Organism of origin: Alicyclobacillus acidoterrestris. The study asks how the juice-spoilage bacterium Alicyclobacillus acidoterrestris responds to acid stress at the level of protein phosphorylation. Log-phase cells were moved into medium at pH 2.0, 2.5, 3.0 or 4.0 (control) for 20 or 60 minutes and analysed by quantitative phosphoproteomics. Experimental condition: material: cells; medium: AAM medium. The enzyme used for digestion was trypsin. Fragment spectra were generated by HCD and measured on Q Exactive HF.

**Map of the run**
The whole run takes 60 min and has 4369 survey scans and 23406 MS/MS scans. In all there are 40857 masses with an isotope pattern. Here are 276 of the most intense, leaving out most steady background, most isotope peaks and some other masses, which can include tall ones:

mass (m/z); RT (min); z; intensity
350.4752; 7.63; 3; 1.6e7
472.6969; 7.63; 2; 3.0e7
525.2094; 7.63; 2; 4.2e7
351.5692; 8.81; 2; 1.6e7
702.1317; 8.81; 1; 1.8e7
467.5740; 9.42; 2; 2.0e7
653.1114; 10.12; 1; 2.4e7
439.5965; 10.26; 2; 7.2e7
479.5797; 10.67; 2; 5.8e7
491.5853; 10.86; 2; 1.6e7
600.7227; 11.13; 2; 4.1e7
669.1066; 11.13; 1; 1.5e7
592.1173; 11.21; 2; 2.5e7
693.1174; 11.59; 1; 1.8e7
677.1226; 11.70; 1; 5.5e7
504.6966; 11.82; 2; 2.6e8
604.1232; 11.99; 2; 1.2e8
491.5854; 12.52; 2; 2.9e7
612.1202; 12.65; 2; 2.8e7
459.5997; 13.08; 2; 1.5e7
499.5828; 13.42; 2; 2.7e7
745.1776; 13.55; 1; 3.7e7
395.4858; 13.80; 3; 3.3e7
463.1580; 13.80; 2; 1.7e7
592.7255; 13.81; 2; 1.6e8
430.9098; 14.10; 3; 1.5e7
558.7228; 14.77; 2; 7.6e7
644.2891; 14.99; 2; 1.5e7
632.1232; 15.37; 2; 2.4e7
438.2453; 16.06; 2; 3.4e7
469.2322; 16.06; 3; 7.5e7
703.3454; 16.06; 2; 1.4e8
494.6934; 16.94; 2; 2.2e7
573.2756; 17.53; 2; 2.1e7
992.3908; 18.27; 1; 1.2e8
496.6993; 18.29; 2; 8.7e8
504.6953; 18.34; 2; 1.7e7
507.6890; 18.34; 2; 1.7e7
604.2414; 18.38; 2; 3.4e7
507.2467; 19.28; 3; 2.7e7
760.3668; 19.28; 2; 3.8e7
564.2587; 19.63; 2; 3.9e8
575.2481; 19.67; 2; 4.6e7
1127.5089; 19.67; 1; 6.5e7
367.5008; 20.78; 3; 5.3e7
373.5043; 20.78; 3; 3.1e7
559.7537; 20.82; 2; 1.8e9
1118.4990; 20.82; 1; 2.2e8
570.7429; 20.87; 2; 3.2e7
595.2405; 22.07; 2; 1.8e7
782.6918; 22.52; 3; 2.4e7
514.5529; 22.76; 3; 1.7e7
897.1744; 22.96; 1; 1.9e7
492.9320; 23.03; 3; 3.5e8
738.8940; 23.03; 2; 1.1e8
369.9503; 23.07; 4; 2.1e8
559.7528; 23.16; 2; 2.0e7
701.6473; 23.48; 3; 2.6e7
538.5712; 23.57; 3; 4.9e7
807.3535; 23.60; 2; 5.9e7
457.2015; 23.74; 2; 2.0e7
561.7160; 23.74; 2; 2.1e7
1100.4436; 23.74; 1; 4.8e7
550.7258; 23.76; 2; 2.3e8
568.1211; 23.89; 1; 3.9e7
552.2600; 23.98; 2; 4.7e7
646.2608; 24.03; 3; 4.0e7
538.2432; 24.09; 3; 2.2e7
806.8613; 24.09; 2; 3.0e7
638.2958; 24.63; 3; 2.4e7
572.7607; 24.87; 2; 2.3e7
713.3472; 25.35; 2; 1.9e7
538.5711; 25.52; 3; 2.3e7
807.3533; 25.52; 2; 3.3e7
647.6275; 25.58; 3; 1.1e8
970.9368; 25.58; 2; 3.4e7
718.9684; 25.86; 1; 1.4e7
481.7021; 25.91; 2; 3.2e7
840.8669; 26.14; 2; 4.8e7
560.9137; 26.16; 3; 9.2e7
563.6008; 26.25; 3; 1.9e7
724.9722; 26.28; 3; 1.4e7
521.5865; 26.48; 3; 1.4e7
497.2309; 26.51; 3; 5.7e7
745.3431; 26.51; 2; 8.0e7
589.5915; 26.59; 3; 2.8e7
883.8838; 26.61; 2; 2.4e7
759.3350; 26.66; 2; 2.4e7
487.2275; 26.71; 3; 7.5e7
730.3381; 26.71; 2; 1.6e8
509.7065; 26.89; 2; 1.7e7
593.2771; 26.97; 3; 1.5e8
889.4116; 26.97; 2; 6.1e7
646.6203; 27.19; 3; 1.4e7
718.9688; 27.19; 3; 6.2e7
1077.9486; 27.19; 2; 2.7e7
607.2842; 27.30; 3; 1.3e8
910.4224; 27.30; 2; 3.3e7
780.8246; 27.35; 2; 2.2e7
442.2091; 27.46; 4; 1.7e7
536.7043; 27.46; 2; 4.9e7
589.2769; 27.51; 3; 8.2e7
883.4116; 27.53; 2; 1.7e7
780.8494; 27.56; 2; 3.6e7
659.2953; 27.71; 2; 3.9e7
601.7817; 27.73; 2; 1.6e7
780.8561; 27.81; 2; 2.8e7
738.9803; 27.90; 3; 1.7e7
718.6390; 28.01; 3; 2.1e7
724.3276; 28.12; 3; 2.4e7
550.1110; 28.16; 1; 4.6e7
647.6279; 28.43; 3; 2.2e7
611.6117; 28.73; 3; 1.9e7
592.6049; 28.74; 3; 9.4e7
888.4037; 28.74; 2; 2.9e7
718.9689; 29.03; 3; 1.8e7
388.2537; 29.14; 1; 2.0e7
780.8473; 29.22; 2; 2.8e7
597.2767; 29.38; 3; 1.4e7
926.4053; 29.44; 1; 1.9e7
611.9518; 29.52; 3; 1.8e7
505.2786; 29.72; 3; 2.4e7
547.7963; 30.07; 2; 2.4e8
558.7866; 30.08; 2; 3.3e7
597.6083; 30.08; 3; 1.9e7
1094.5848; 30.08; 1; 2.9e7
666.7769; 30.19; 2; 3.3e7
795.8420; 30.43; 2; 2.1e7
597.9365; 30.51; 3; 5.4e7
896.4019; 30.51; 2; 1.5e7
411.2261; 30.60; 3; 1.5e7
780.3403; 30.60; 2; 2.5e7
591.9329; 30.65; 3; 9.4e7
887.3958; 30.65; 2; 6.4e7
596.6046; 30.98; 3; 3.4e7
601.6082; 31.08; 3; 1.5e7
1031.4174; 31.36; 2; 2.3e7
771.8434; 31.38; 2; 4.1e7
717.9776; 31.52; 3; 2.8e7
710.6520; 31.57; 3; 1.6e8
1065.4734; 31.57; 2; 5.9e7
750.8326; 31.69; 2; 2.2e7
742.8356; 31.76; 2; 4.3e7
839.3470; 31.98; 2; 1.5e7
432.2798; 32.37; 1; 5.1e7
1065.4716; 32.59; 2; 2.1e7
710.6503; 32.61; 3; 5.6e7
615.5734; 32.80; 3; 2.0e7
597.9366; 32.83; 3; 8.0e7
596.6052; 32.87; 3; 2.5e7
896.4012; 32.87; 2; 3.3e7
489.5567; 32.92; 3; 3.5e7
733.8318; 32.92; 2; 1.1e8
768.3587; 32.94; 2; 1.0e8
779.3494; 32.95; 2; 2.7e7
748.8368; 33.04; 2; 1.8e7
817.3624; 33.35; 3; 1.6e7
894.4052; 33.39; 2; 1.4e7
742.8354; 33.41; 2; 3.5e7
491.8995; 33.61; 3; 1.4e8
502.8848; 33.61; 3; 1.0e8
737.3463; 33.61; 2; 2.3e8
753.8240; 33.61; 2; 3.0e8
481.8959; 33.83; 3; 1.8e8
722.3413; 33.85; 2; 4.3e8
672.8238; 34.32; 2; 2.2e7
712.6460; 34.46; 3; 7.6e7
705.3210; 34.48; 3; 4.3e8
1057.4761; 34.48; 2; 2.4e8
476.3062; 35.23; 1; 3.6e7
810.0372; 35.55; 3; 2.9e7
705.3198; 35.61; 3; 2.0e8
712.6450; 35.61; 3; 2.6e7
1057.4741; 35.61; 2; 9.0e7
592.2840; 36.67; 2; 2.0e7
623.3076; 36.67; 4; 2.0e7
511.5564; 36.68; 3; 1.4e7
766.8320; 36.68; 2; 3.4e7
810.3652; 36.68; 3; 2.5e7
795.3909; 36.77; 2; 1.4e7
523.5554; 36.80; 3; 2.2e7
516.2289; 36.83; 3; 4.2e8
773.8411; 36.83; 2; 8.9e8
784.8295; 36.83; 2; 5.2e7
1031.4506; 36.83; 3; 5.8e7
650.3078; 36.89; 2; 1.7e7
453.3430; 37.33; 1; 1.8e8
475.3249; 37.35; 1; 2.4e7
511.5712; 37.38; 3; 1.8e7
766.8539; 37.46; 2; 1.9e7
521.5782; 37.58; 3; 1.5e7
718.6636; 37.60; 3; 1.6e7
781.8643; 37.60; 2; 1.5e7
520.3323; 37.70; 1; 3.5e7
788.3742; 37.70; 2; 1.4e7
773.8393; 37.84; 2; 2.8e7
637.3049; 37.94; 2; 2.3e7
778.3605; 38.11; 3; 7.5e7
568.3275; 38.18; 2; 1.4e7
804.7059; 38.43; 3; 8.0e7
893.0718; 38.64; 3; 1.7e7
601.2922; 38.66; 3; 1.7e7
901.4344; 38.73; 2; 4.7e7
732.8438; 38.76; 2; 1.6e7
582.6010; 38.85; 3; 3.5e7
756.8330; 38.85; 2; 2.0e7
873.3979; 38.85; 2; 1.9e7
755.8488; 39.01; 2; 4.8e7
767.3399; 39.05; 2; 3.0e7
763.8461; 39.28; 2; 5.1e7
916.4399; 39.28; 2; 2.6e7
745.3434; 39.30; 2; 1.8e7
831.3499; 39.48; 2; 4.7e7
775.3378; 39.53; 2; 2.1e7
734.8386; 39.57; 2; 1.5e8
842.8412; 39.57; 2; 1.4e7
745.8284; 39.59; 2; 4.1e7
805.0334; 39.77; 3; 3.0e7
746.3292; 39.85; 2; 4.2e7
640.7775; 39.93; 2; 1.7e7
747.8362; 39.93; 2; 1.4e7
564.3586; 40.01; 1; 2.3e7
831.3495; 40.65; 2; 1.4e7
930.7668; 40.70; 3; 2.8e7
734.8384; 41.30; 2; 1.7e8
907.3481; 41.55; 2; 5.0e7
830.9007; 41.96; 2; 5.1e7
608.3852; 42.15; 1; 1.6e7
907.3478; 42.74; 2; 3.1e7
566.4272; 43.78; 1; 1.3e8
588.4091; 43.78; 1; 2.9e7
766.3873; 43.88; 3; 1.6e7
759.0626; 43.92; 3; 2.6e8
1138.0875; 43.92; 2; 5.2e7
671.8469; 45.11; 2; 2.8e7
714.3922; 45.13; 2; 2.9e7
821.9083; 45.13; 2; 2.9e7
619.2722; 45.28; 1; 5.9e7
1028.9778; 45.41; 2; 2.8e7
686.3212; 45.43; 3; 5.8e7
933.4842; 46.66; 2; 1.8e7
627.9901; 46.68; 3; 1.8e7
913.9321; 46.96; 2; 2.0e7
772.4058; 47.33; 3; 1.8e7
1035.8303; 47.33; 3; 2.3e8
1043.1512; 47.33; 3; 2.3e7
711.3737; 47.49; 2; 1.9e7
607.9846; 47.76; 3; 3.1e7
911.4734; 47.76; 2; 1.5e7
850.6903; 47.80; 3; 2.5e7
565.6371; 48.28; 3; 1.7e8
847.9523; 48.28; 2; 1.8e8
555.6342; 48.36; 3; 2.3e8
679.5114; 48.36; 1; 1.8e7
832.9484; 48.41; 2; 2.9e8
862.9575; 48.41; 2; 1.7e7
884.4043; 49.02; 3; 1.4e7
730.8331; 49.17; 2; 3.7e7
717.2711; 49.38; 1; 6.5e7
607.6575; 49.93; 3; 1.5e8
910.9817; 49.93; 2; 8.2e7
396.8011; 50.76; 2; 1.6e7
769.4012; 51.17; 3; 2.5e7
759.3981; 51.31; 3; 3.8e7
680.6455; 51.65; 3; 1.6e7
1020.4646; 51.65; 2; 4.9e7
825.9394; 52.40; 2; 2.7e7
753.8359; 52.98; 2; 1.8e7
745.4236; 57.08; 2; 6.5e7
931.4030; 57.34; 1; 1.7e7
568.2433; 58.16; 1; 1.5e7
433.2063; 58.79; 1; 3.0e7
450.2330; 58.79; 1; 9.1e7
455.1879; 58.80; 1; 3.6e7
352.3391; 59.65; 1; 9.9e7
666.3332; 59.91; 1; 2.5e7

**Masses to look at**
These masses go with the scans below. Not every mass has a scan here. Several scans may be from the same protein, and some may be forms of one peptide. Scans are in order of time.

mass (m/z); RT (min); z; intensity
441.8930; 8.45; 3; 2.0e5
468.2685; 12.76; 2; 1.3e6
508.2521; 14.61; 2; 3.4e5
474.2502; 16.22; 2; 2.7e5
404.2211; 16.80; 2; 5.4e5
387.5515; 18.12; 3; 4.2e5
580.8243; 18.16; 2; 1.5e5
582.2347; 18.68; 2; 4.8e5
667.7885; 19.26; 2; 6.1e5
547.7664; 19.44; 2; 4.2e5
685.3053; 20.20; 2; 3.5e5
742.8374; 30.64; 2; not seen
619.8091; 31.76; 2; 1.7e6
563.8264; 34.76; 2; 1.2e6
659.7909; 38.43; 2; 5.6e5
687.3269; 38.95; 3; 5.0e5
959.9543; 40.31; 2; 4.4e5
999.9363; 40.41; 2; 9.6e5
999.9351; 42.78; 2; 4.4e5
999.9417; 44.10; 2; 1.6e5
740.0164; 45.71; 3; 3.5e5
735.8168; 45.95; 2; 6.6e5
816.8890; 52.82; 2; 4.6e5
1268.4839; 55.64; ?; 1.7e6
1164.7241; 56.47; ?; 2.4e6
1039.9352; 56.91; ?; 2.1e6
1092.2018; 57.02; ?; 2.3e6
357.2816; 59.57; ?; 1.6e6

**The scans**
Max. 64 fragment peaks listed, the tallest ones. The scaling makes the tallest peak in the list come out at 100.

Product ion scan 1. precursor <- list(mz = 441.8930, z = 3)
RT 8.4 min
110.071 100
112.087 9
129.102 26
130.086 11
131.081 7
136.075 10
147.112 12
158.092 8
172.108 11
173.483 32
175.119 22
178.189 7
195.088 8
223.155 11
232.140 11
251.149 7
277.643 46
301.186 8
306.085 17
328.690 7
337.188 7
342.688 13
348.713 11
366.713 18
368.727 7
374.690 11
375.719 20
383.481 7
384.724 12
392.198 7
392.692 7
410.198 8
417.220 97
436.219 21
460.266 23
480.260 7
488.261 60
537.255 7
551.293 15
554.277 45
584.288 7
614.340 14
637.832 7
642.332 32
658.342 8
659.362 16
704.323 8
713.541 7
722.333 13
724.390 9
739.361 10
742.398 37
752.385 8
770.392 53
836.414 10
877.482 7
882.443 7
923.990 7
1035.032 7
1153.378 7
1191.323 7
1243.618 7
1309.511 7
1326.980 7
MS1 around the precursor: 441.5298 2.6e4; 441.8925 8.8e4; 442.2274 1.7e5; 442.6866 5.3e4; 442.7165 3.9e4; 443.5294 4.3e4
Proposed peptide: RPYAPGQHGQGR, confident
Source protein: Small ribosomal subunit protein uS4 (rpsD, T0BZP8)
Identified fragments: 110.071 (imm(H)) | 112.087 (imm(R-NH3)) | 136.075 (imm(Y)) | 158.092 (y1-NH3) | 175.119 (y1) | 195.088 (int. HG) | 232.140 (y2) | 277.643 (y5++) | 410.198 (y8-NH3++) | 417.220 (b3) | 436.219 (p-NH3+++) | 460.266 (a4) | 488.261 (b4) | 537.255 (y5-NH3) | 554.277 (y5) | 584.288 (y11++) | 614.340 (a6) | 642.332 (b6) | 722.333 (y7-NH3) | 739.361 (y7) | 742.398 (a7) | 752.385 (b7-H2O) | 770.392 (b7) | 836.414 (y8)

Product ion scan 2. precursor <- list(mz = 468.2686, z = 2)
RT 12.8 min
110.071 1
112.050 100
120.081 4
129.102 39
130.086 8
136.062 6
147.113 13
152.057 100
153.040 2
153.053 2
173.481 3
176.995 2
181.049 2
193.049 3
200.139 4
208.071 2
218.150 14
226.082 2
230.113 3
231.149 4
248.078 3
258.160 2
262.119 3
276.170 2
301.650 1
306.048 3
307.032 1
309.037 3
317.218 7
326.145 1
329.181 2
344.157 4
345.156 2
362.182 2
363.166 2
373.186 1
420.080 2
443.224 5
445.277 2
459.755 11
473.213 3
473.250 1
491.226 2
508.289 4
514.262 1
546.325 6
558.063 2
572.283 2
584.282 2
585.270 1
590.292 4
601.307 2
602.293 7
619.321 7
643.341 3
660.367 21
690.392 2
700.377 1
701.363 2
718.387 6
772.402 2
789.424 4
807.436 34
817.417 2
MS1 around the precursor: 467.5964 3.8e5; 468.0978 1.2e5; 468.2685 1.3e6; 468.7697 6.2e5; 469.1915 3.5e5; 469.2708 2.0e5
Proposed peptide: KFNTQVAK, confident
Source protein: Big-1 domain-containing protein (K1I37_02990, A0A9E6ZI39)
Identified fragments: 120.081 (imm(F)) | 129.102 (y1-H2O) | 130.086 (y1-NH3) | 147.113 (y1) | 200.139 (y2-H2O) | 218.150 (y2) | 258.160 (b2-H2O) | 276.170 (b2) | 301.650 (b5-NH3++) | 317.218 (y3) | 326.145 (int. NTQ-H2O) | 329.181 (int. TQV) | 344.157 (int. NTQ) | 345.156 (int. FNT-H2O) | 363.166 (int. FNT) | 373.186 (b3-NH3) | 443.224 (int. NTQV) | 445.277 (y4) | 459.755 (p-NH3++) | 473.250 (b4-H2O) | 491.226 (int. FNTQ) | 546.325 (y5) | 601.307 (b5-H2O) | 602.293 (b5-NH3) | 619.321 (b5) | 643.341 (y6-NH3) | 660.367 (y6) | 690.392 (a6) | 700.377 (b6-H2O) | 701.363 (b6-NH3) | 718.387 (b6) | 772.402 (b7-NH3) | 789.424 (b7) | 807.436 (y7)

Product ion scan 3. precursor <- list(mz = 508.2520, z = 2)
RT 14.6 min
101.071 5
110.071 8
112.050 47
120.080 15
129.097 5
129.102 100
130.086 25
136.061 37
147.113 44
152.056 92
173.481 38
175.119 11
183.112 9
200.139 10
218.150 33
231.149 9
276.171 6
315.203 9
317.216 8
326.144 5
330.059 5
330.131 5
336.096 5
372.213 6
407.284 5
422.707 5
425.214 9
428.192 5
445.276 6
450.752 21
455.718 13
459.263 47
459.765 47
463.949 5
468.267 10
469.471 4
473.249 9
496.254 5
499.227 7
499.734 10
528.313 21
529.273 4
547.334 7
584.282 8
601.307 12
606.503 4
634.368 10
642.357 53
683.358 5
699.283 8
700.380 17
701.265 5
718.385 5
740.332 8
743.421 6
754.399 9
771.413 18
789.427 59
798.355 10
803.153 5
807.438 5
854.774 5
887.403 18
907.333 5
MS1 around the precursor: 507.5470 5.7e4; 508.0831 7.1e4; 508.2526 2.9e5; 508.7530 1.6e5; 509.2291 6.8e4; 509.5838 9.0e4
Compared with scan 2, the neutral mass is about 79.97 Da heavier. Recurring here: that scan's b2, y1, y2, y3 and y4. Moved by the same mass: scan 2's b5 to 699.283, b6 to 798.355, y6 to 740.332, y7 to 887.403.
Proposed peptide: KFNT[Phospho]QVAK, confident
Source protein: Big-1 domain-containing protein (K1I37_02990, A0A9E6ZI39)
Identified fragments: 101.071 (imm(Q)) | 120.080 (imm(F)) | 129.102 (y1-H2O) | 130.086 (y1-NH3) | 147.113 (y1) | 200.139 (y2-H2O) | 218.150 (y2) | 276.171 (b2) | 317.216 (y3) | 445.276 (y4) | 459.263 (p-H3PO4++) | 459.765 (p-H3PO4++ isotope) | 473.249 (b4-H3PO4) | 499.734 (p-NH3++) | 528.313 (y5-H3PO4) | 601.307 (b5-H3PO4) | 642.357 (y6-H3PO4) | 699.283 (b5) | 700.380 (b6-H3PO4) | 740.332 (y6) | 771.413 (b7-H3PO4) | 789.427 (y7-H3PO4) | 798.355 (b6) | 887.403 (y7)

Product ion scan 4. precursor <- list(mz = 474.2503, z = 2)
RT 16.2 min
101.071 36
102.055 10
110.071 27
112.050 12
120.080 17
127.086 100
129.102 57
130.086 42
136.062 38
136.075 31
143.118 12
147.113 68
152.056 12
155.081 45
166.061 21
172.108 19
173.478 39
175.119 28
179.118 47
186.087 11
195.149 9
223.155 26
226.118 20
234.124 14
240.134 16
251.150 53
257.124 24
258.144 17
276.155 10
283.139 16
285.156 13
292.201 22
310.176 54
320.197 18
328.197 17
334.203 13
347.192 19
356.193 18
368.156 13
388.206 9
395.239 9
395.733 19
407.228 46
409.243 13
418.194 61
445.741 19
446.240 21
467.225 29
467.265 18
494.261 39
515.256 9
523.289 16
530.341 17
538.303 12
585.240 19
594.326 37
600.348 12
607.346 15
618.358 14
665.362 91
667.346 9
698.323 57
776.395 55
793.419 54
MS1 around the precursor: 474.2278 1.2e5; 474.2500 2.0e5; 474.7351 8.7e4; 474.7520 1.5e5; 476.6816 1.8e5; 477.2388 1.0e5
Proposed peptide: GPQAANVYK, confident
Source protein: Cold-shock protein (K1I37_16815, T0C2Y3)
Identified fragments: 101.071 (imm(Q)) | 127.086 (a2) | 129.102 (y1-H2O) | 130.086 (y1-NH3) | 136.075 (imm(Y)) | 147.113 (y1) | 155.081 (b2) | 257.124 (int. AAN) | 283.139 (b3) | 285.156 (int. ANV) | 310.176 (y2) | 356.193 (int. AANV) | 409.243 (y3) | 445.741 (y8++) | 446.240 (y8++ isotope) | 523.289 (y4) | 594.326 (y5) | 665.362 (y6) | 776.395 (y7-NH3) | 793.419 (y7)

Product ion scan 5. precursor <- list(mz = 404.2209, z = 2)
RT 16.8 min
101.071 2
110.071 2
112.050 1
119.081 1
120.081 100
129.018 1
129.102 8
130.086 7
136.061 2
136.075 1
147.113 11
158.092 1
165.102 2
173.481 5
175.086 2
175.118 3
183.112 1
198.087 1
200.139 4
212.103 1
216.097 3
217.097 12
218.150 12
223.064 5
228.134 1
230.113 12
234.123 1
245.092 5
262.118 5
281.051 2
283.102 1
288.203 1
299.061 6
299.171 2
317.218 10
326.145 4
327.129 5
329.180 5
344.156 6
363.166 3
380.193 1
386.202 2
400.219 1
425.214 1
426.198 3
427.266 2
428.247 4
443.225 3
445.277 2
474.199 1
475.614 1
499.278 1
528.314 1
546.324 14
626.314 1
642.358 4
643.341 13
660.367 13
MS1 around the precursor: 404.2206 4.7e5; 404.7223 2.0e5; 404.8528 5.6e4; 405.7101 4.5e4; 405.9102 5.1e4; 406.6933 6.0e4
Relative to scan 2, the neutral mass is about 128.10 Da lighter. Shared peaks include scan 2's y1, y2, y3, y4, y5 and y6.
Proposed peptide: FNTQVAK, confident
Source protein: Big-1 domain-containing protein (K1I37_02990, A0A9E6ZI39)
Identified fragments: 101.071 (imm(Q)) | 120.081 (imm(F)) | 129.102 (y1-H2O) | 130.086 (y1-NH3) | 147.113 (y1) | 198.087 (int. NT-H2O) | 200.139 (y2-H2O) | 212.103 (int. TQ-H2O) | 216.097 (int. NT) | 218.150 (y2) | 228.134 (int. QV) | 230.113 (int. TQ) | 234.123 (a2) | 245.092 (b2-NH3) | 262.118 (b2) | 299.171 (int. QVA) | 317.218 (y3) | 326.145 (int. NTQ-H2O) | 329.180 (int. TQV) | 344.156 (int. NTQ) | 363.166 (b3) | 400.219 (int. TQVA) | 427.266 (y4-H2O) | 428.247 (y4-NH3) | 443.225 (int. NTQV) | 445.277 (y4) | 474.199 (b4-NH3) | 528.314 (y5-H2O) | 546.324 (y5) | 642.358 (y6-H2O) | 643.341 (y6-NH3) | 660.367 (y6)

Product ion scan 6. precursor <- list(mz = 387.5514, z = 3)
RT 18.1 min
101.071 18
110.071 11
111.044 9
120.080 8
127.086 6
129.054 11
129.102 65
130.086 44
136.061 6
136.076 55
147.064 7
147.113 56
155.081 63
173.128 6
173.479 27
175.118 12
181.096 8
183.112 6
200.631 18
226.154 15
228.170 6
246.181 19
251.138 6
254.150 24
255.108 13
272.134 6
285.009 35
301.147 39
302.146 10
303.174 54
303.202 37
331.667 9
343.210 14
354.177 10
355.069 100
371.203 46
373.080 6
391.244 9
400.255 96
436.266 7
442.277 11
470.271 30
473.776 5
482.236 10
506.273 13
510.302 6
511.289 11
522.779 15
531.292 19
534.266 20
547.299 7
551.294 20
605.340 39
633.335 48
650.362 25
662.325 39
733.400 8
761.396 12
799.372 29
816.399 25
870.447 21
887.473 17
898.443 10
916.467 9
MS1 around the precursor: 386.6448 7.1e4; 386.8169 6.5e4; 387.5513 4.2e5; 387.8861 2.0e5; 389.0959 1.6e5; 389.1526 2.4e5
Proposed peptide: VDRVYQPGVK, confident
Source protein: MBL fold metallo-hydrolase (K1I37_14315, T0CS09)
Identified fragments: 101.071 (imm(Q)) | 129.102 (y1-H2O) | 130.086 (y1-NH3) | 136.076 (imm(Y)) | 147.113 (y1) | 200.631 (y4++) | 228.170 (y2-H2O) | 246.181 (y2) | 254.150 (int. PGV) | 303.202 (y3) | 343.210 (a3) | 354.177 (b3-NH3) | 371.203 (b3) | 400.255 (y4) | 442.277 (a4) | 470.271 (b4) | 473.776 (y8++) | 511.289 (y5-NH3) | 522.779 (y9-NH3++) | 531.292 (y9++) | 534.266 (int. DRVY) | 547.299 (int. RVYQ) | 605.340 (a5) | 633.335 (b5) | 733.400 (a6) | 761.396 (b6) | 898.443 (b8-NH3)

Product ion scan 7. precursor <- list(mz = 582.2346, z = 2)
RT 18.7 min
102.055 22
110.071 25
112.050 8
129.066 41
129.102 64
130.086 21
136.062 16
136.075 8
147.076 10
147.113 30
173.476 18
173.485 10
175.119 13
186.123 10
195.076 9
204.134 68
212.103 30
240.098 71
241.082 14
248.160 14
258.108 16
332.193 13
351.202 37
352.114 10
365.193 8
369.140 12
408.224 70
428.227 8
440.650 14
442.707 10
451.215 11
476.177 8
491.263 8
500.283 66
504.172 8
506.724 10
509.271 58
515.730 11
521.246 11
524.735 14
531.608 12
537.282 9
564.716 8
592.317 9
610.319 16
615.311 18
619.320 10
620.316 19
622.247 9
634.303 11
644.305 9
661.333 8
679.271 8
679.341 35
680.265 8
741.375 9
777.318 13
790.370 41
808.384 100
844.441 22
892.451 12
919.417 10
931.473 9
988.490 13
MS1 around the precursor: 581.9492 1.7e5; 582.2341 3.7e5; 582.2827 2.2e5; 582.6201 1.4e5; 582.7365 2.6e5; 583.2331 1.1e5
Proposed peptide: EQES[Phospho]TTGFGK, confident
Source protein: Fructose PTS transporter subunit IIA (K1I37_07050, T0D1E5)
Identified fragments: 102.055 (a1) | 129.102 (y1-H2O) | 130.086 (y1-NH3) | 147.113 (y1) | 186.123 (y2-H2O) | 204.134 (y2) | 240.098 (b2-H2O) | 241.082 (b2-NH3) | 258.108 (b2) | 351.202 (y3) | 369.140 (b3-H2O) | 408.224 (y4) | 491.263 (y5-H2O) | 509.271 (y5) | 610.319 (y6) | 679.341 (y7-H3PO4) | 777.318 (y7) | 808.384 (y8-H3PO4)

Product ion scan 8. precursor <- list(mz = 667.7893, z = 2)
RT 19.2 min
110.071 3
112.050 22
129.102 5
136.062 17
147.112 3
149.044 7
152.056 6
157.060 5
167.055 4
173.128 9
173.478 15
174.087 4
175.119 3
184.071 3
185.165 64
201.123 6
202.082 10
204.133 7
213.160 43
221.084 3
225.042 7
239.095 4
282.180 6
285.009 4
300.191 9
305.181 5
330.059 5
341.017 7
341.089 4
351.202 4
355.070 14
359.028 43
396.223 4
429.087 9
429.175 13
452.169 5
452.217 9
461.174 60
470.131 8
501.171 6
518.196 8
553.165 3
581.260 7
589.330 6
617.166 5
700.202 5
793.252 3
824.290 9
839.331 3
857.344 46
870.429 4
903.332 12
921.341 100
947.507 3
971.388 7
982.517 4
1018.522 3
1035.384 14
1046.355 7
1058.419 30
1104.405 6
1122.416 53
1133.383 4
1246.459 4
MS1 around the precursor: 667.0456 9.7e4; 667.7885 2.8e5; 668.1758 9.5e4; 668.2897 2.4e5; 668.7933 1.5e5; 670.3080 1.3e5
Proposed peptide: VLSNPY[Phospho]EM[Oxidation]TGK, confident
Source protein: Big-1 domain-containing protein (K1I37_02990, A0A9E6ZI39)
Identified fragments: 129.102 (y1-H2O) | 147.112 (y1) | 173.128 (int. LS-CO) | 174.087 (int. SN-CO) | 184.071 (int. SN-H2O) | 185.165 (a2) | 201.123 (int. LS) | 202.082 (int. SN) | 204.133 (y2) | 213.160 (b2) | 282.180 (b3-H2O) | 300.191 (b3) | 305.181 (y3) | 341.089 (int. PY[Phospho]) | 396.223 (b4-H2O) | 429.175 (y7-CH4SO++) | 452.169 (y7-H2O++) | 452.217 (y4) | 461.174 (y7++) | 470.131 (int. PY[Phospho]E) | 518.196 (y8++) | 581.260 (y5) | 617.166 (int. PY[Phospho]EM[Oxidation]) | 824.290 (y6) | 857.344 (y7-CH4SO) | 903.332 (y7-H2O) | 921.341 (y7) | 971.388 (y8-CH4SO) | 1035.384 (y8) | 1058.419 (y9-CH4SO) | 1104.405 (y9-H2O) | 1122.416 (y9)

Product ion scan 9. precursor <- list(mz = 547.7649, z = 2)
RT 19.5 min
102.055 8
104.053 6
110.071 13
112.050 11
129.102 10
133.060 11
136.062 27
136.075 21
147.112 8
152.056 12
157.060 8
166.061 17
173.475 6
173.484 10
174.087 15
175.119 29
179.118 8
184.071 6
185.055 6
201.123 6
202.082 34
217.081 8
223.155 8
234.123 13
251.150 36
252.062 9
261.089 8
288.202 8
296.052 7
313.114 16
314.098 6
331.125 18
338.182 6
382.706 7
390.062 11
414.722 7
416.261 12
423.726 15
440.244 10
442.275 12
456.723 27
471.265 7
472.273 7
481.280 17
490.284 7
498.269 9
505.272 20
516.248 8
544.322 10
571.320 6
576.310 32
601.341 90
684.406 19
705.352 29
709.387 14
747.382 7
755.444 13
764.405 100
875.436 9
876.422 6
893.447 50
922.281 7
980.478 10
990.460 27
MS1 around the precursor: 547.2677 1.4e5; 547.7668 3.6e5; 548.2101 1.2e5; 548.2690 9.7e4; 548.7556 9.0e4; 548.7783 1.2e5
Proposed peptide: NSEYGQQLR, confident
Source protein: Small ribosomal subunit protein uS4 (rpsD, T0BZP8)
Identified fragments: 102.055 (imm(E)) | 136.075 (imm(Y)) | 174.087 (a2) | 175.119 (y1) | 184.071 (b2-H2O) | 185.055 (b2-NH3) | 202.082 (b2) | 217.081 (int. SE) | 288.202 (y2) | 313.114 (b3-H2O) | 314.098 (b3-NH3) | 331.125 (b3) | 382.706 (y6++) | 416.261 (y3) | 544.322 (y4) | 601.341 (y5) | 747.382 (y6-NH3) | 764.405 (y6) | 875.436 (y7-H2O) | 876.422 (y7-NH3) | 893.447 (y7) | 980.478 (y8)

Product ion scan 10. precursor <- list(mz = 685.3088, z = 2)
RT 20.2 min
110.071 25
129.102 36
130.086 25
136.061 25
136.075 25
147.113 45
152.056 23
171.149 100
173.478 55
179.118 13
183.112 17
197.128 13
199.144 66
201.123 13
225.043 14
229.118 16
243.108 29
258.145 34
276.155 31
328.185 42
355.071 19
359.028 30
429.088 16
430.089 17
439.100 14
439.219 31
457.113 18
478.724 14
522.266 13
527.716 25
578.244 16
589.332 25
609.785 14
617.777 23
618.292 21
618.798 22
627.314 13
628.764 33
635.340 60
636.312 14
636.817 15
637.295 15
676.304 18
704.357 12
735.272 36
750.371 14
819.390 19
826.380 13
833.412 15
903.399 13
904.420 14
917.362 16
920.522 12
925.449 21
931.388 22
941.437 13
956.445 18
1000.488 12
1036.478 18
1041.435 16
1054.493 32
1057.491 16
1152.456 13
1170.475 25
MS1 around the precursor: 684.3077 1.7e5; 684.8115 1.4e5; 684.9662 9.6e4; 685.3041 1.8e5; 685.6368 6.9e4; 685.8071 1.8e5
Proposed peptide: ITTHS[Phospho]DPVYEK, probable
Source protein: Alanine dehydrogenase (ald, T0BW62)
Identified fragments: 110.071 (imm(H)) | 129.102 (y1-H2O) | 130.086 (y1-NH3) | 136.075 (imm(Y)) | 147.113 (y1) | 197.128 (b2-H2O) | 258.145 (y2-H2O) | 276.155 (y2) | 439.219 (y3) | 478.724 (y8-H3PO4++) | 522.266 (b5-H3PO4) | 527.716 (y8++) | 578.244 (y9++) | 628.764 (y10++) | 635.340 (y5) | 636.312 (p-H3PO4++) | 636.817 (p-H3PO4++ isotope) | 637.295 (b6-H3PO4) | 676.304 (p-H2O++) | 735.272 (b6) | 750.371 (y6) | 819.390 (y7-H3PO4) | 833.412 (b8-H3PO4) | 903.399 (a8) | 917.362 (y7) | 931.388 (b8) | 956.445 (y8-H3PO4) | 1057.491 (y9-H3PO4)

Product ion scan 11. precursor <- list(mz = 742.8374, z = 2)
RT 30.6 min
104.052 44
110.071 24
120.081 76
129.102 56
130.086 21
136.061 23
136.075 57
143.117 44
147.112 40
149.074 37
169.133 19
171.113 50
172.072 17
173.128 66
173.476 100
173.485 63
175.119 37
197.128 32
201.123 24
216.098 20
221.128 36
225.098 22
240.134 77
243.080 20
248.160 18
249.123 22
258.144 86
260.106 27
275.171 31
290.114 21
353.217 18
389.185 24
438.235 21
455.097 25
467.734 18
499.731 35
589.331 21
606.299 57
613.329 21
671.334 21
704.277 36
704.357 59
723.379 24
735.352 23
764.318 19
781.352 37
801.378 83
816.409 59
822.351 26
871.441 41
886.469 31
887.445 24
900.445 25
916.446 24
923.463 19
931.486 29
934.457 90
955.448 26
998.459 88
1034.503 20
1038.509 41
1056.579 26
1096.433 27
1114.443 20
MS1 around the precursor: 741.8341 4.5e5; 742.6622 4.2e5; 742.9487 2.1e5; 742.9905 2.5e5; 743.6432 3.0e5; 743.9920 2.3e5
Proposed peptide: unidentified

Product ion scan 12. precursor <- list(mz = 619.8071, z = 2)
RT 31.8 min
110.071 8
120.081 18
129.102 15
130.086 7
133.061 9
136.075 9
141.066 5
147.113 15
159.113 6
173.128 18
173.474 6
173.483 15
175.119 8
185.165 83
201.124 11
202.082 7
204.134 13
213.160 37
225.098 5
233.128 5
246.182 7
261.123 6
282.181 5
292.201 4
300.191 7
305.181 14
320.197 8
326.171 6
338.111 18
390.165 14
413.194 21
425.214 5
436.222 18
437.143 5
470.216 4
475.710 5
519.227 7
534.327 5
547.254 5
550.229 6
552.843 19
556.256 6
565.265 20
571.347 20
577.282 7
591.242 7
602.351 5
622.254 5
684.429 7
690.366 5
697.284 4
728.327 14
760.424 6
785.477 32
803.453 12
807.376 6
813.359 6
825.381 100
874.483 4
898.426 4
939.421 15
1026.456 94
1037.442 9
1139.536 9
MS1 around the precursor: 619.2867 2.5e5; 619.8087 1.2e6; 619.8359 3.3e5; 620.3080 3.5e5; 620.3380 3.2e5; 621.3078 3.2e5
Relative to scan 8, this peptide measures about 95.96 Da lighter. Recurring here: scan 8's b2, b3, y1, y2 and y3. Moved by the same mass, divided by the ion's charge: scan 8's y6 to 728.327, y7 to 825.381, y7++ to 413.194, y8 to 939.421, y8++ to 470.216.
Proposed peptide: VLSNPYEMTGK, confident
Source protein: Big-1 domain-containing protein (K1I37_02990, A0A9E6ZI39)
Identified fragments: 129.102 (y1-H2O) | 130.086 (y1-NH3) | 136.075 (imm(Y)) | 147.113 (y1) | 173.128 (int. LS-CO) | 185.165 (a2) | 201.124 (int. LS) | 202.082 (int. SN) | 204.134 (y2) | 213.160 (b2) | 233.128 (int. PY-CO) | 261.123 (int. PY) | 282.181 (b3-H2O) | 300.191 (b3) | 305.181 (y3) | 390.165 (int. PYE) | 413.194 (y7++) | 436.222 (y4) | 470.216 (y8++) | 547.254 (y5-H2O) | 565.265 (y5) | 622.254 (int. PYEMT) | 728.327 (y6) | 807.376 (y7-H2O) | 825.381 (y7) | 939.421 (y8) | 1026.456 (y9) | 1139.536 (y10)

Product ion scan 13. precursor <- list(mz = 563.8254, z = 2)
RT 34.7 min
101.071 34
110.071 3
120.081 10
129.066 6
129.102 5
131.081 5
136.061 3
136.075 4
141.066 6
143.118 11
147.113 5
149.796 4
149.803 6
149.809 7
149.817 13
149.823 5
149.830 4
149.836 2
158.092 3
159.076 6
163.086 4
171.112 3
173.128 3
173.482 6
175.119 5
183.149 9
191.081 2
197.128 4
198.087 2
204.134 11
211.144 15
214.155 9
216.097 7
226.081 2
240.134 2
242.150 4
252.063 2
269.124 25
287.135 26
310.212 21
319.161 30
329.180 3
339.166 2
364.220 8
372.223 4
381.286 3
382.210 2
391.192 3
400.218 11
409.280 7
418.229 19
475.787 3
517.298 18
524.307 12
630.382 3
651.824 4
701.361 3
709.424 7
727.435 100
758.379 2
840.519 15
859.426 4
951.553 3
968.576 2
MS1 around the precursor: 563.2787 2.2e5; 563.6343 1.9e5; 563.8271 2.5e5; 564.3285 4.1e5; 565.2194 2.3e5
Proposed peptide: ASQLPIVVN[Deamidated]GK, confident
Source protein: Big-1 domain-containing protein (K1I37_02990, A0A9E6ZI39)
Identified fragments: 101.071 (imm(Q)) | 129.102 (y1-H2O) | 131.081 (a2) | 141.066 (b2-H2O) | 147.113 (y1) | 159.076 (b2) | 183.149 (int. LP-CO) | 198.087 (int. SQ-H2O) | 204.134 (y2) | 211.144 (int. LP) | 214.155 (int. QL-CO) | 216.097 (int. SQ) | 242.150 (int. QL) | 269.124 (b3-H2O) | 287.135 (b3) | 310.212 (int. PIV) | 319.161 (y3) | 329.180 (int. SQL) | 364.220 (y7++) | 372.223 (a4) | 382.210 (b4-H2O) | 400.218 (b4) | 409.280 (int. PIVV) | 418.229 (y4) | 517.298 (y5) | 524.307 (int. PIVVN[Deamidated]) | 630.382 (y6) | 709.424 (b7) | 727.435 (y7) | 840.519 (y8) | 951.553 (y9-NH3) | 968.576 (y9)

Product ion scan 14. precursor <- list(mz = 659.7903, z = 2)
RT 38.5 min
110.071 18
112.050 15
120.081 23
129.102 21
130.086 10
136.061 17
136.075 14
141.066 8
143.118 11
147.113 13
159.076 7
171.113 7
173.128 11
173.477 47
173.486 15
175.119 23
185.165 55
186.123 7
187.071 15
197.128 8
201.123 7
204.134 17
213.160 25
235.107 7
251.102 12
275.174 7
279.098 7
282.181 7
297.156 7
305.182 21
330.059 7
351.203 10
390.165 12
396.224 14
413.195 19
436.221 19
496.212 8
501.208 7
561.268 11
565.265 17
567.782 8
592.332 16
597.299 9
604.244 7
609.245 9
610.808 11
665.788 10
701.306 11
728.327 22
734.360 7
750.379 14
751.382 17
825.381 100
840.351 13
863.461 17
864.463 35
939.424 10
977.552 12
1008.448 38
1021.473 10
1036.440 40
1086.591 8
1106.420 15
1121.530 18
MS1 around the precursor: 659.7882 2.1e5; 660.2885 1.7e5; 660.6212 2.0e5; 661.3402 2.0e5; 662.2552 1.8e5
Compared with scan 8, the neutral mass is about 16.00 Da lighter. The peaks in common include that scan's b2, y1, y2 and y3. Shifted by that mass: scan 8's y4 to 436.221, y5 to 565.265, y9 to 1106.420.
Proposed peptide: VLS[Phospho]NPYEMTGK, confident
Source protein: Big-1 domain-containing protein (K1I37_02990, A0A9E6ZI39)
Identified fragments: 129.102 (y1-H2O) | 130.086 (y1-NH3) | 136.075 (imm(Y)) | 141.066 (int. TG-H2O) | 147.113 (y1) | 159.076 (int. TG) | 185.165 (a2) | 186.123 (y2-H2O) | 204.134 (y2) | 213.160 (b2) | 282.181 (b3-H3PO4) | 305.182 (y3) | 390.165 (int. PYE) | 396.224 (b4-H3PO4) | 413.195 (y7++) | 436.221 (y4) | 561.268 (y10-H3PO4++) | 565.265 (y5) | 610.808 (p-H3PO4++) | 728.327 (y6) | 825.381 (y7) | 939.424 (y8) | 1008.448 (y9-H3PO4) | 1106.420 (y9) | 1121.530 (y10-H3PO4)

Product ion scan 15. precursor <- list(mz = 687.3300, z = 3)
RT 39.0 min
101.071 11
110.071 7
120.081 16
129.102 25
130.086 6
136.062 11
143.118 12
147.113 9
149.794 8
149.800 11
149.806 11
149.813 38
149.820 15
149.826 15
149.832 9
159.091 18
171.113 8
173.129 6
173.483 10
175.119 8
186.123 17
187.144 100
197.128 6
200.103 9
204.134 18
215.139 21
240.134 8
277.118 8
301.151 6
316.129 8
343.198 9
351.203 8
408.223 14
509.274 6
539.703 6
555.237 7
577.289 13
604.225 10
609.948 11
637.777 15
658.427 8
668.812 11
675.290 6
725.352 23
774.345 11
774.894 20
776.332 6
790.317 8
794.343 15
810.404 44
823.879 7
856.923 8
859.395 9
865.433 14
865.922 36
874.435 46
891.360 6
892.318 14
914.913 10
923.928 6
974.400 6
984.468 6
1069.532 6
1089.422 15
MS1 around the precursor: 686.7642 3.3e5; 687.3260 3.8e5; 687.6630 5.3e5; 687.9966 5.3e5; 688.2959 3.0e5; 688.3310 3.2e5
Relative to scan 7, this peptide measures about 896.51 Da heavier. The peaks in common include scan 7's y1, y2, y3, y4 and y5.
Proposed peptide: TIQAVLDREQES[Phospho]TTGFGK, likely or TIQAVLDREQEST[Phospho]TGFGK, unlikely
Source protein: Fructose PTS transporter subunit IIA (K1I37_07050, T0D1E5)
Identified fragments (best match): 101.071 (imm(Q)) | 120.081 (imm(F)) | 129.102 (y1-H2O) | 130.086 (y1-NH3) | 143.118 (int. AV-CO) | 147.113 (y1) | 171.113 (int. AV) | 186.123 (y2-H2O) | 187.144 (a2) | 197.128 (b2-H2O) | 200.103 (int. QA) | 204.134 (y2) | 215.139 (b2) | 343.198 (b3) | 351.203 (y3) | 408.223 (y4) | 509.274 (y5) | 668.812 (y12-H3PO4++) | 725.352 (y13-H3PO4++) | 774.345 (y13++) | 774.894 (y14-H3PO4++) | 810.404 (y15-H3PO4++) | 823.879 (y14++) | 859.395 (y15++) | 874.435 (y16-H3PO4++) | 914.913 (y16-NH3++)

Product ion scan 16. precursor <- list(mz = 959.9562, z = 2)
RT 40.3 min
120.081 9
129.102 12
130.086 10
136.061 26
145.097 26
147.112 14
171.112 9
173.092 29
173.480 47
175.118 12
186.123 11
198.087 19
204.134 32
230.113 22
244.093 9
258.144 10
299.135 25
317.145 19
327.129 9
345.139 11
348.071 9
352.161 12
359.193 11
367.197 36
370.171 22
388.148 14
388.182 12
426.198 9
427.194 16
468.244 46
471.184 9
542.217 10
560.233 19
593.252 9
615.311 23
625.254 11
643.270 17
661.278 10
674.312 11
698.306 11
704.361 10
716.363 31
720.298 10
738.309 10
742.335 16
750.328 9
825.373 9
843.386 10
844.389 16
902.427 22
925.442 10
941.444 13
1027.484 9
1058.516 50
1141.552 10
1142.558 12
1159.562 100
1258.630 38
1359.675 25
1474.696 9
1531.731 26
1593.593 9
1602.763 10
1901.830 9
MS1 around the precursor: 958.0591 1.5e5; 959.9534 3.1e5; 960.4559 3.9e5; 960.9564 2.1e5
Proposed peptide: TAGSAGDTVTVGGETFTYGK, confident
Source protein: Big-1 domain-containing protein (K1I37_02990, A0A9E6ZI39)
Identified fragments: 120.081 (imm(F)) | 129.102 (y1-H2O) | 130.086 (y1-NH3) | 145.097 (a2) | 147.112 (y1) | 173.092 (b2) | 186.123 (y2-H2O) | 204.134 (y2) | 230.113 (b3) | 244.093 (int. AGD) | 258.144 (int. TVG) | 299.135 (b4-H2O) | 317.145 (b4) | 345.139 (int. AGDT) | 367.197 (y3) | 370.171 (b5-H2O) | 388.182 (b5) | 427.194 (b6-H2O) | 468.244 (y4) | 542.217 (b7-H2O) | 560.233 (b7) | 615.311 (y5) | 643.270 (b8-H2O) | 661.278 (b8) | 716.363 (y6) | 742.335 (b9-H2O) | 843.386 (b10-H2O) | 902.427 (y8) | 941.444 (y9-H2O) | 1058.516 (y10) | 1141.552 (y11-H2O) | 1142.558 (y11-H2O isotope) | 1159.562 (y11) | 1258.630 (y12) | 1359.675 (y13) | 1474.696 (y14) | 1531.731 (y15) | 1602.763 (y16)

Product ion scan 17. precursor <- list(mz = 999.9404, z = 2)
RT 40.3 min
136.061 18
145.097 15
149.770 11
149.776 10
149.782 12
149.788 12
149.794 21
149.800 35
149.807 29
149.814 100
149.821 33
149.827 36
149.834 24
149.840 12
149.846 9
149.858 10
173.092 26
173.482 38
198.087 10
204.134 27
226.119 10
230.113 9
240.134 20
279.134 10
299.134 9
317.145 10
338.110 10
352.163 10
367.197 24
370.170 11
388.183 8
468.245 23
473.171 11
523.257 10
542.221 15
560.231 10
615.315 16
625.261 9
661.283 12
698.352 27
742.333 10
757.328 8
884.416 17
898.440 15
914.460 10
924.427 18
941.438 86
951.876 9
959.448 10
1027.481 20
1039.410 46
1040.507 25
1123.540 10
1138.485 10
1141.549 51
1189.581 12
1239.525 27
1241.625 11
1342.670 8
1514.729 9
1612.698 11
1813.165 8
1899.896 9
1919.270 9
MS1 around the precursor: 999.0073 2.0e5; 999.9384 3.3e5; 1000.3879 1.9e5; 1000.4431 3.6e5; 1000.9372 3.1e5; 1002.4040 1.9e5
Against scan 16, this peptide measures about 79.97 Da heavier. Recurring here: that scan's b4, b5, b7, b8, y2, y3, y4 and y5. Shifted by that mass: that scan's y10 to 1138.485, y11 to 1239.525.
Proposed peptide: TAGSAGDTVTVGGET[Phospho]FTYGK, confident
Source protein: Big-1 domain-containing protein (K1I37_02990, A0A9E6ZI39)
Identified fragments: 145.097 (a2) | 173.092 (b2) | 204.134 (y2) | 230.113 (b3) | 299.134 (b4-H2O) | 317.145 (b4) | 367.197 (y3) | 370.170 (b5-H2O) | 388.183 (b5) | 468.245 (y4) | 542.221 (b7-H2O) | 560.231 (b7) | 615.315 (y5) | 661.283 (b8) | 698.352 (y6-H3PO4) | 742.333 (b9-H2O) | 884.416 (y8-H3PO4) | 941.438 (y9-H3PO4) | 1039.410 (y9) | 1040.507 (y10-H3PO4) | 1138.485 (y10) | 1141.549 (y11-H3PO4) | 1239.525 (y11)

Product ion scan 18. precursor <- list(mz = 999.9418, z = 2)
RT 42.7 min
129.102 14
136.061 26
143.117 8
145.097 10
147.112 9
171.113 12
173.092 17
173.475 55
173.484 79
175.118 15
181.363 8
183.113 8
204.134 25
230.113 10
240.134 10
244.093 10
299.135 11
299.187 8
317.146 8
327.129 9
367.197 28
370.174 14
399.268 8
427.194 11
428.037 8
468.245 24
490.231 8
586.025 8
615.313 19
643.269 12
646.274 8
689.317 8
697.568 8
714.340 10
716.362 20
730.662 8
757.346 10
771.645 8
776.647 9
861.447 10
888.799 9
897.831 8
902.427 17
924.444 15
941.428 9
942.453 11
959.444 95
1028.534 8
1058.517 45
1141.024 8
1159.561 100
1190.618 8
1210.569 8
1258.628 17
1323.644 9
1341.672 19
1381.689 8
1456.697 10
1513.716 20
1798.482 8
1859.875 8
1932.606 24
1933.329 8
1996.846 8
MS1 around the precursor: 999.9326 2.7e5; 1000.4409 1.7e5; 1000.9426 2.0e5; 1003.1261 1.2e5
The same precursor as scan 17, but 2 min later. A modification may sit on another residue here, which would move the fragments between the two sites. Recurring here: scan 17's b2, b3, b4, y2, y3, y4 and y5.
Proposed peptide: TAGSAGDT[Phospho]VTVGGETFTYGK, confident
Source protein: Big-1 domain-containing protein (K1I37_02990, A0A9E6ZI39)
Identified fragments: 129.102 (y1-H2O) | 145.097 (a2) | 147.112 (y1) | 173.092 (b2) | 204.134 (y2) | 230.113 (b3) | 244.093 (int. AGD) | 299.135 (b4-H2O) | 317.146 (b4) | 367.197 (y3) | 370.174 (b5-H2O) | 427.194 (b6-H2O) | 468.245 (y4) | 615.313 (y5) | 643.269 (b8-H3PO4) | 716.362 (y6) | 902.427 (y8) | 941.428 (y9-H2O) | 942.453 (b11-H3PO4) | 959.444 (y9) | 1058.517 (y10) | 1159.561 (y11) | 1258.628 (y12) | 1341.672 (y13-H3PO4) | 1456.697 (y14-H3PO4) | 1513.716 (y15-H3PO4)

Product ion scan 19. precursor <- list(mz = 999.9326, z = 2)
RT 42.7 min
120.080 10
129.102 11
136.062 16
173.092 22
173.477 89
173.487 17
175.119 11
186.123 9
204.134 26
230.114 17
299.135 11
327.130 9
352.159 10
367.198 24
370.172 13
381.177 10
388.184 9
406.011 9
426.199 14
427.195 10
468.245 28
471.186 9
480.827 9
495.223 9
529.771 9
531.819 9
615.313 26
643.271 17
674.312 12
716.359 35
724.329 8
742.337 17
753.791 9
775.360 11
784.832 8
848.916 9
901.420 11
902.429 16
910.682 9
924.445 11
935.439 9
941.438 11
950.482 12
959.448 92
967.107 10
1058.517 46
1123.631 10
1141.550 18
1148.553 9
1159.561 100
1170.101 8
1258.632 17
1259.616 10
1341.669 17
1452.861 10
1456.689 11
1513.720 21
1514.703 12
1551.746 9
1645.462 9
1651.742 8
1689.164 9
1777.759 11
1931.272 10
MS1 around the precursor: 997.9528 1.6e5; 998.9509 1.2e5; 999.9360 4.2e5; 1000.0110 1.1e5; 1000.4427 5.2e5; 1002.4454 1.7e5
Same precursor as scan 17, but 2 min later. A modification may sit on another residue here, which would move the fragments between the two sites. Recurring here: that scan's b2, b3, b5, y2, y3, y4 and y5.
Proposed peptide: TAGSAGDT[Phospho]VTVGGETFTYGK, confident
Source protein: Big-1 domain-containing protein (K1I37_02990, A0A9E6ZI39)
Identified fragments: 120.080 (imm(F)) | 129.102 (y1-H2O) | 173.092 (b2) | 186.123 (y2-H2O) | 204.134 (y2) | 230.114 (b3) | 299.135 (b4-H2O) | 367.198 (y3) | 370.172 (b5-H2O) | 388.184 (b5) | 427.195 (b6-H2O) | 468.245 (y4) | 615.313 (y5) | 643.271 (b8-H3PO4) | 716.359 (y6) | 742.337 (b9-H3PO4) | 902.429 (y8) | 941.438 (y9-H2O) | 959.448 (y9) | 1058.517 (y10) | 1141.550 (y11-H2O) | 1159.561 (y11) | 1258.632 (y12) | 1341.669 (y13-H3PO4) | 1456.689 (y14-H3PO4) | 1513.720 (y15-H3PO4)

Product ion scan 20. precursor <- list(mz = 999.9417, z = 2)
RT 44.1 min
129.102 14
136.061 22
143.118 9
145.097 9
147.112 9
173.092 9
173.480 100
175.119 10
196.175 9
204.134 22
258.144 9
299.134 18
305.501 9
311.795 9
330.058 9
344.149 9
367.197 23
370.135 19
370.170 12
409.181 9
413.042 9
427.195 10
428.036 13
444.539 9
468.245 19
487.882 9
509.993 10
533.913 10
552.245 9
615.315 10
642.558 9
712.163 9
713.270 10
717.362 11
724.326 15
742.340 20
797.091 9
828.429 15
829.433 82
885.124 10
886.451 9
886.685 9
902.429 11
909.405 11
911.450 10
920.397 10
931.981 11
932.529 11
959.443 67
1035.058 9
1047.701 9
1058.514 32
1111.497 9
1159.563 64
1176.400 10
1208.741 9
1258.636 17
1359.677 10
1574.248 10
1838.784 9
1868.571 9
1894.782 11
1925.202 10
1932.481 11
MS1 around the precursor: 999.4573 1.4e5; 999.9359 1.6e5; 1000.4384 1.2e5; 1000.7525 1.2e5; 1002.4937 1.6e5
Same precursor as scan 18. A modification may sit on another residue here, which would move the fragments between the two sites. Shared peaks include that scan's y3, y4, y5, y8, y9, y10, y11 and y12.
Proposed peptide: TAGS[Phospho]AGDTVTVGGETFTYGK, probable
Source protein: Big-1 domain-containing protein (K1I37_02990, A0A9E6ZI39)
Identified fragments: 129.102 (y1-H2O) | 145.097 (a2) | 147.112 (y1) | 173.092 (b2) | 204.134 (y2) | 258.144 (int. TVG) | 299.134 (b4-H3PO4) | 367.197 (y3) | 370.170 (b5-H3PO4) | 427.195 (b6-H3PO4) | 468.245 (y4) | 615.315 (y5) | 742.340 (b9-H3PO4) | 902.429 (y8) | 959.443 (y9) | 1058.514 (y10) | 1159.563 (y11) | 1258.636 (y12) | 1359.677 (y13)

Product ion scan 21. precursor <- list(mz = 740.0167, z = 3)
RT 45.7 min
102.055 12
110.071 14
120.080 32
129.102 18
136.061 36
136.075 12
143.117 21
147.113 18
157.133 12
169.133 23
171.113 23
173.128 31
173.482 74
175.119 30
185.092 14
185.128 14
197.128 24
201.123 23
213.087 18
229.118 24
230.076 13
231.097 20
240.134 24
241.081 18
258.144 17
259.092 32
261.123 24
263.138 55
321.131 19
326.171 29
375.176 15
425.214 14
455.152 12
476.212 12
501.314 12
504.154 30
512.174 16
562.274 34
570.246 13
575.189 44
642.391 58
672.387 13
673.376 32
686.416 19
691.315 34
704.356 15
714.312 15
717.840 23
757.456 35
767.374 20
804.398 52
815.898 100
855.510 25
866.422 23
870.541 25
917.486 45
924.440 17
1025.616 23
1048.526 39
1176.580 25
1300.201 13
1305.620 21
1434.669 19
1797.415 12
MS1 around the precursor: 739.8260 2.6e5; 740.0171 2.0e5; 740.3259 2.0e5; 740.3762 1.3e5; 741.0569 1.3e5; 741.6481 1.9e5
Proposed peptide: EEIDTPVEEQMIIEHYSR, confident
Source protein: Small ribosomal subunit protein uS4 (rpsD, T0BZP8)
Identified fragments: 102.055 (a1) | 110.071 (imm(H)) | 136.075 (imm(Y)) | 175.119 (y1) | 231.097 (a2) | 241.081 (b2-H2O) | 259.092 (b2) | 326.171 (int. PVE) | 425.214 (y3) | 562.274 (y4) | 570.246 (b5-H2O) | 691.315 (y5) | 714.312 (int. PVEEQM) | 717.840 (y11++) | 767.374 (y12++) | 804.398 (y6) | 815.898 (y13++) | 866.422 (y14++) | 917.486 (y7) | 1048.526 (y8) | 1176.580 (y9) | 1305.620 (y10) | 1434.669 (y11)

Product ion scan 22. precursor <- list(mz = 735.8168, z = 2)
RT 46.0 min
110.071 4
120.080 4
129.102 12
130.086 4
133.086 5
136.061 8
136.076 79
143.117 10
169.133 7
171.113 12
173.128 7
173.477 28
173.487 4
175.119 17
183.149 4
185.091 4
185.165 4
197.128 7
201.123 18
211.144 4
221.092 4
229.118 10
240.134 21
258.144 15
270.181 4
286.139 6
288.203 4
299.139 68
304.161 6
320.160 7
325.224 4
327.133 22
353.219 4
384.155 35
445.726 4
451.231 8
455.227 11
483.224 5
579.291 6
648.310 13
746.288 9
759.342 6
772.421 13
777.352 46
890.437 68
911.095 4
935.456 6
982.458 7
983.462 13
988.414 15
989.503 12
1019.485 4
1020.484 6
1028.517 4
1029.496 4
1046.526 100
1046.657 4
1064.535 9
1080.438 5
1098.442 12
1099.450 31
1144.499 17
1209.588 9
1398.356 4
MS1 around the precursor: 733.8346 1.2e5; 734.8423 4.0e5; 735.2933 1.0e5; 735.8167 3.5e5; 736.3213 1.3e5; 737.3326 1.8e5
Proposed peptide: YYGVLES[Phospho]QFER, confident
Source protein: Small ribosomal subunit protein uS4 (rpsD, T0BZP8)
Identified fragments: 120.080 (imm(F)) | 136.076 (imm(Y)) | 175.119 (y1) | 221.092 (int. YG) | 270.181 (int. GVL) | 299.139 (a2) | 304.161 (y2) | 320.160 (int. YGV) | 327.133 (b2) | 384.155 (b3) | 445.726 (y7-H3PO4++) | 451.231 (y3) | 455.227 (a4) | 483.224 (b4) | 579.291 (y4) | 648.310 (y5-H3PO4) | 746.288 (y5) | 777.352 (y6-H3PO4) | 890.437 (y7-H3PO4) | 988.414 (y7) | 989.503 (y8-H3PO4) | 1046.526 (y9-H3PO4) | 1144.499 (y9) | 1209.588 (y10-H3PO4)

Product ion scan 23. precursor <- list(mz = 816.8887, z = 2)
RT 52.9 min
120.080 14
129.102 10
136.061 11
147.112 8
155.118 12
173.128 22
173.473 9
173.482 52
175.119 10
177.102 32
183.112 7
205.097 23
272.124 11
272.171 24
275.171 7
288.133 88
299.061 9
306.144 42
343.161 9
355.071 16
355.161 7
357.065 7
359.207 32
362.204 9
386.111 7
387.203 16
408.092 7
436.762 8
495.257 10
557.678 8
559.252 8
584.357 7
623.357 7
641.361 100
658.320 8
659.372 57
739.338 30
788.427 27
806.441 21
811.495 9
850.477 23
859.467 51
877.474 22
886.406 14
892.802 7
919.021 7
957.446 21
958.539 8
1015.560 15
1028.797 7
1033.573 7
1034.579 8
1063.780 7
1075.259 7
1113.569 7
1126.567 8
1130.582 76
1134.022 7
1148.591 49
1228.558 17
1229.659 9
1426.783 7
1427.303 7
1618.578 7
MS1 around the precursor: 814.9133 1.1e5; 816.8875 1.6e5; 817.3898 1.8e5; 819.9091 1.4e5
Proposed peptide: GFT[Phospho]VN[Deamidated]GVAFPSLSGAK, possible or GFTVNGVAFPS[Phospho]LSGAK with an M+1 precursor, unlikely
Source protein: Big-1 domain-containing protein (K1I37_02990, A0A9E6ZI39)
Identified fragments (best match): 120.080 (imm(F)) | 129.102 (y1-H2O) | 147.112 (y1) | 177.102 (a2) | 205.097 (b2) | 272.124 (int. VN[Deamidated]G) | 275.171 (y3) | 288.133 (b3-H3PO4) | 343.161 (int. N[Deamidated]GVA) | 362.204 (y4) | 386.111 (b3) | 387.203 (b4-H3PO4) | 559.252 (b6-H3PO4) | 641.361 (y7-H2O) | 658.320 (b7-H3PO4) | 659.372 (y7) | 788.427 (y8-H2O) | 806.441 (y8) | 859.467 (y9-H2O) | 877.474 (y9) | 958.539 (y10-H2O) | 1015.560 (y11-H2O) | 1033.573 (y11) | 1034.579 (y11 isotope) | 1130.582 (y12-H2O) | 1148.591 (y12) | 1229.659 (y13-H2O)

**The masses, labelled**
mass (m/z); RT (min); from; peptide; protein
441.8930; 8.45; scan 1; RPYAPGQHGQGR; rpsD
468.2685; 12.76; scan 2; KFNTQVAK; Big-1 domain-containing protein (A0A9E6ZI39)
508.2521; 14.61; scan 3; KFNT[Phospho]QVAK; Big-1 domain-containing protein (A0A9E6ZI39)
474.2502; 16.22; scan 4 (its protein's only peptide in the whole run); GPQAANVYK; Cold-shock protein (T0C2Y3) (rests on one peptide)
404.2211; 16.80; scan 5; FNTQVAK; Big-1 domain-containing protein (A0A9E6ZI39)
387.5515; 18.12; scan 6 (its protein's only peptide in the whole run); VDRVYQPGVK; MBL fold metallo-hydrolase (T0CS09) (rests on one peptide)
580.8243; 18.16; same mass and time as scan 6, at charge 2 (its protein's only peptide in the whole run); VDRVYQPGVK; MBL fold metallo-hydrolase (T0CS09) (rests on one peptide)
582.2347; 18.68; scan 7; EQES[Phospho]TTGFGK; Fructose PTS transporter subunit IIA (T0D1E5)
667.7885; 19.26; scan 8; VLSNPY[Phospho]EM[Oxidation]TGK; Big-1 domain-containing protein (A0A9E6ZI39)
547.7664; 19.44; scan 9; NSEYGQQLR; rpsD
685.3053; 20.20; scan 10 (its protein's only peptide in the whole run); ITTHS[Phospho]DPVYEK; ald (rests on one peptide)
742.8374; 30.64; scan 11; no label; -
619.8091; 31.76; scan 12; VLSNPYEMTGK; Big-1 domain-containing protein (A0A9E6ZI39)
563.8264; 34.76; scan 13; ASQLPIVVN[Deamidated]GK; Big-1 domain-containing protein (A0A9E6ZI39)
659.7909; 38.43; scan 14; VLS[Phospho]NPYEMTGK; Big-1 domain-containing protein (A0A9E6ZI39)
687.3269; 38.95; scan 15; TIQAVLDREQES[Phospho]TTGFGK (site uncertain); Fructose PTS transporter subunit IIA (T0D1E5)
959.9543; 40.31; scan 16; TAGSAGDTVTVGGETFTYGK; Big-1 domain-containing protein (A0A9E6ZI39)
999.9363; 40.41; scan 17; TAGSAGDTVTVGGET[Phospho]FTYGK; Big-1 domain-containing protein (A0A9E6ZI39)
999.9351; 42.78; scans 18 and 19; TAGSAGDT[Phospho]VTVGGETFTYGK; Big-1 domain-containing protein (A0A9E6ZI39)
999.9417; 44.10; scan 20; TAGS[Phospho]AGDTVTVGGETFTYGK; Big-1 domain-containing protein (A0A9E6ZI39)
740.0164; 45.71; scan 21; EEIDTPVEEQMIIEHYSR; rpsD
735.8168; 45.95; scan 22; YYGVLES[Phospho]QFER; rpsD
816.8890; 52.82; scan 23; GFT[Phospho]VN[Deamidated]GVAFPSLSGAK (modification uncertain); Big-1 domain-containing protein (A0A9E6ZI39)
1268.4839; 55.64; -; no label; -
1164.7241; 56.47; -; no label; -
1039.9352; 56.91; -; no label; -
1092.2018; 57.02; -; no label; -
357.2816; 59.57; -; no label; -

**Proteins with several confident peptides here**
- Scans 1, 9, 21 and 22: 4 peptides of Small ribosomal subunit protein uS4 (rpsD, T0BZP8). These scans cover residues 36-47, 50-58, 66-76 and 191-208 of its 208 residues.
- Scans 2, 3, 5, 8, 12, 13, 14, 16, 17, 18, 19, 20 and 23: 6 peptides of Big-1 domain-containing protein (K1I37_02990, A0A9E6ZI39). These scans cover residues 35-56, 120-127, 680-695 and 970-989 of its 1149 residues.
- Scans 7 and 15: 2 peptides of Fructose PTS transporter subunit IIA (K1I37_07050, T0D1E5). These scans cover residues 39-56 of its 146 residues.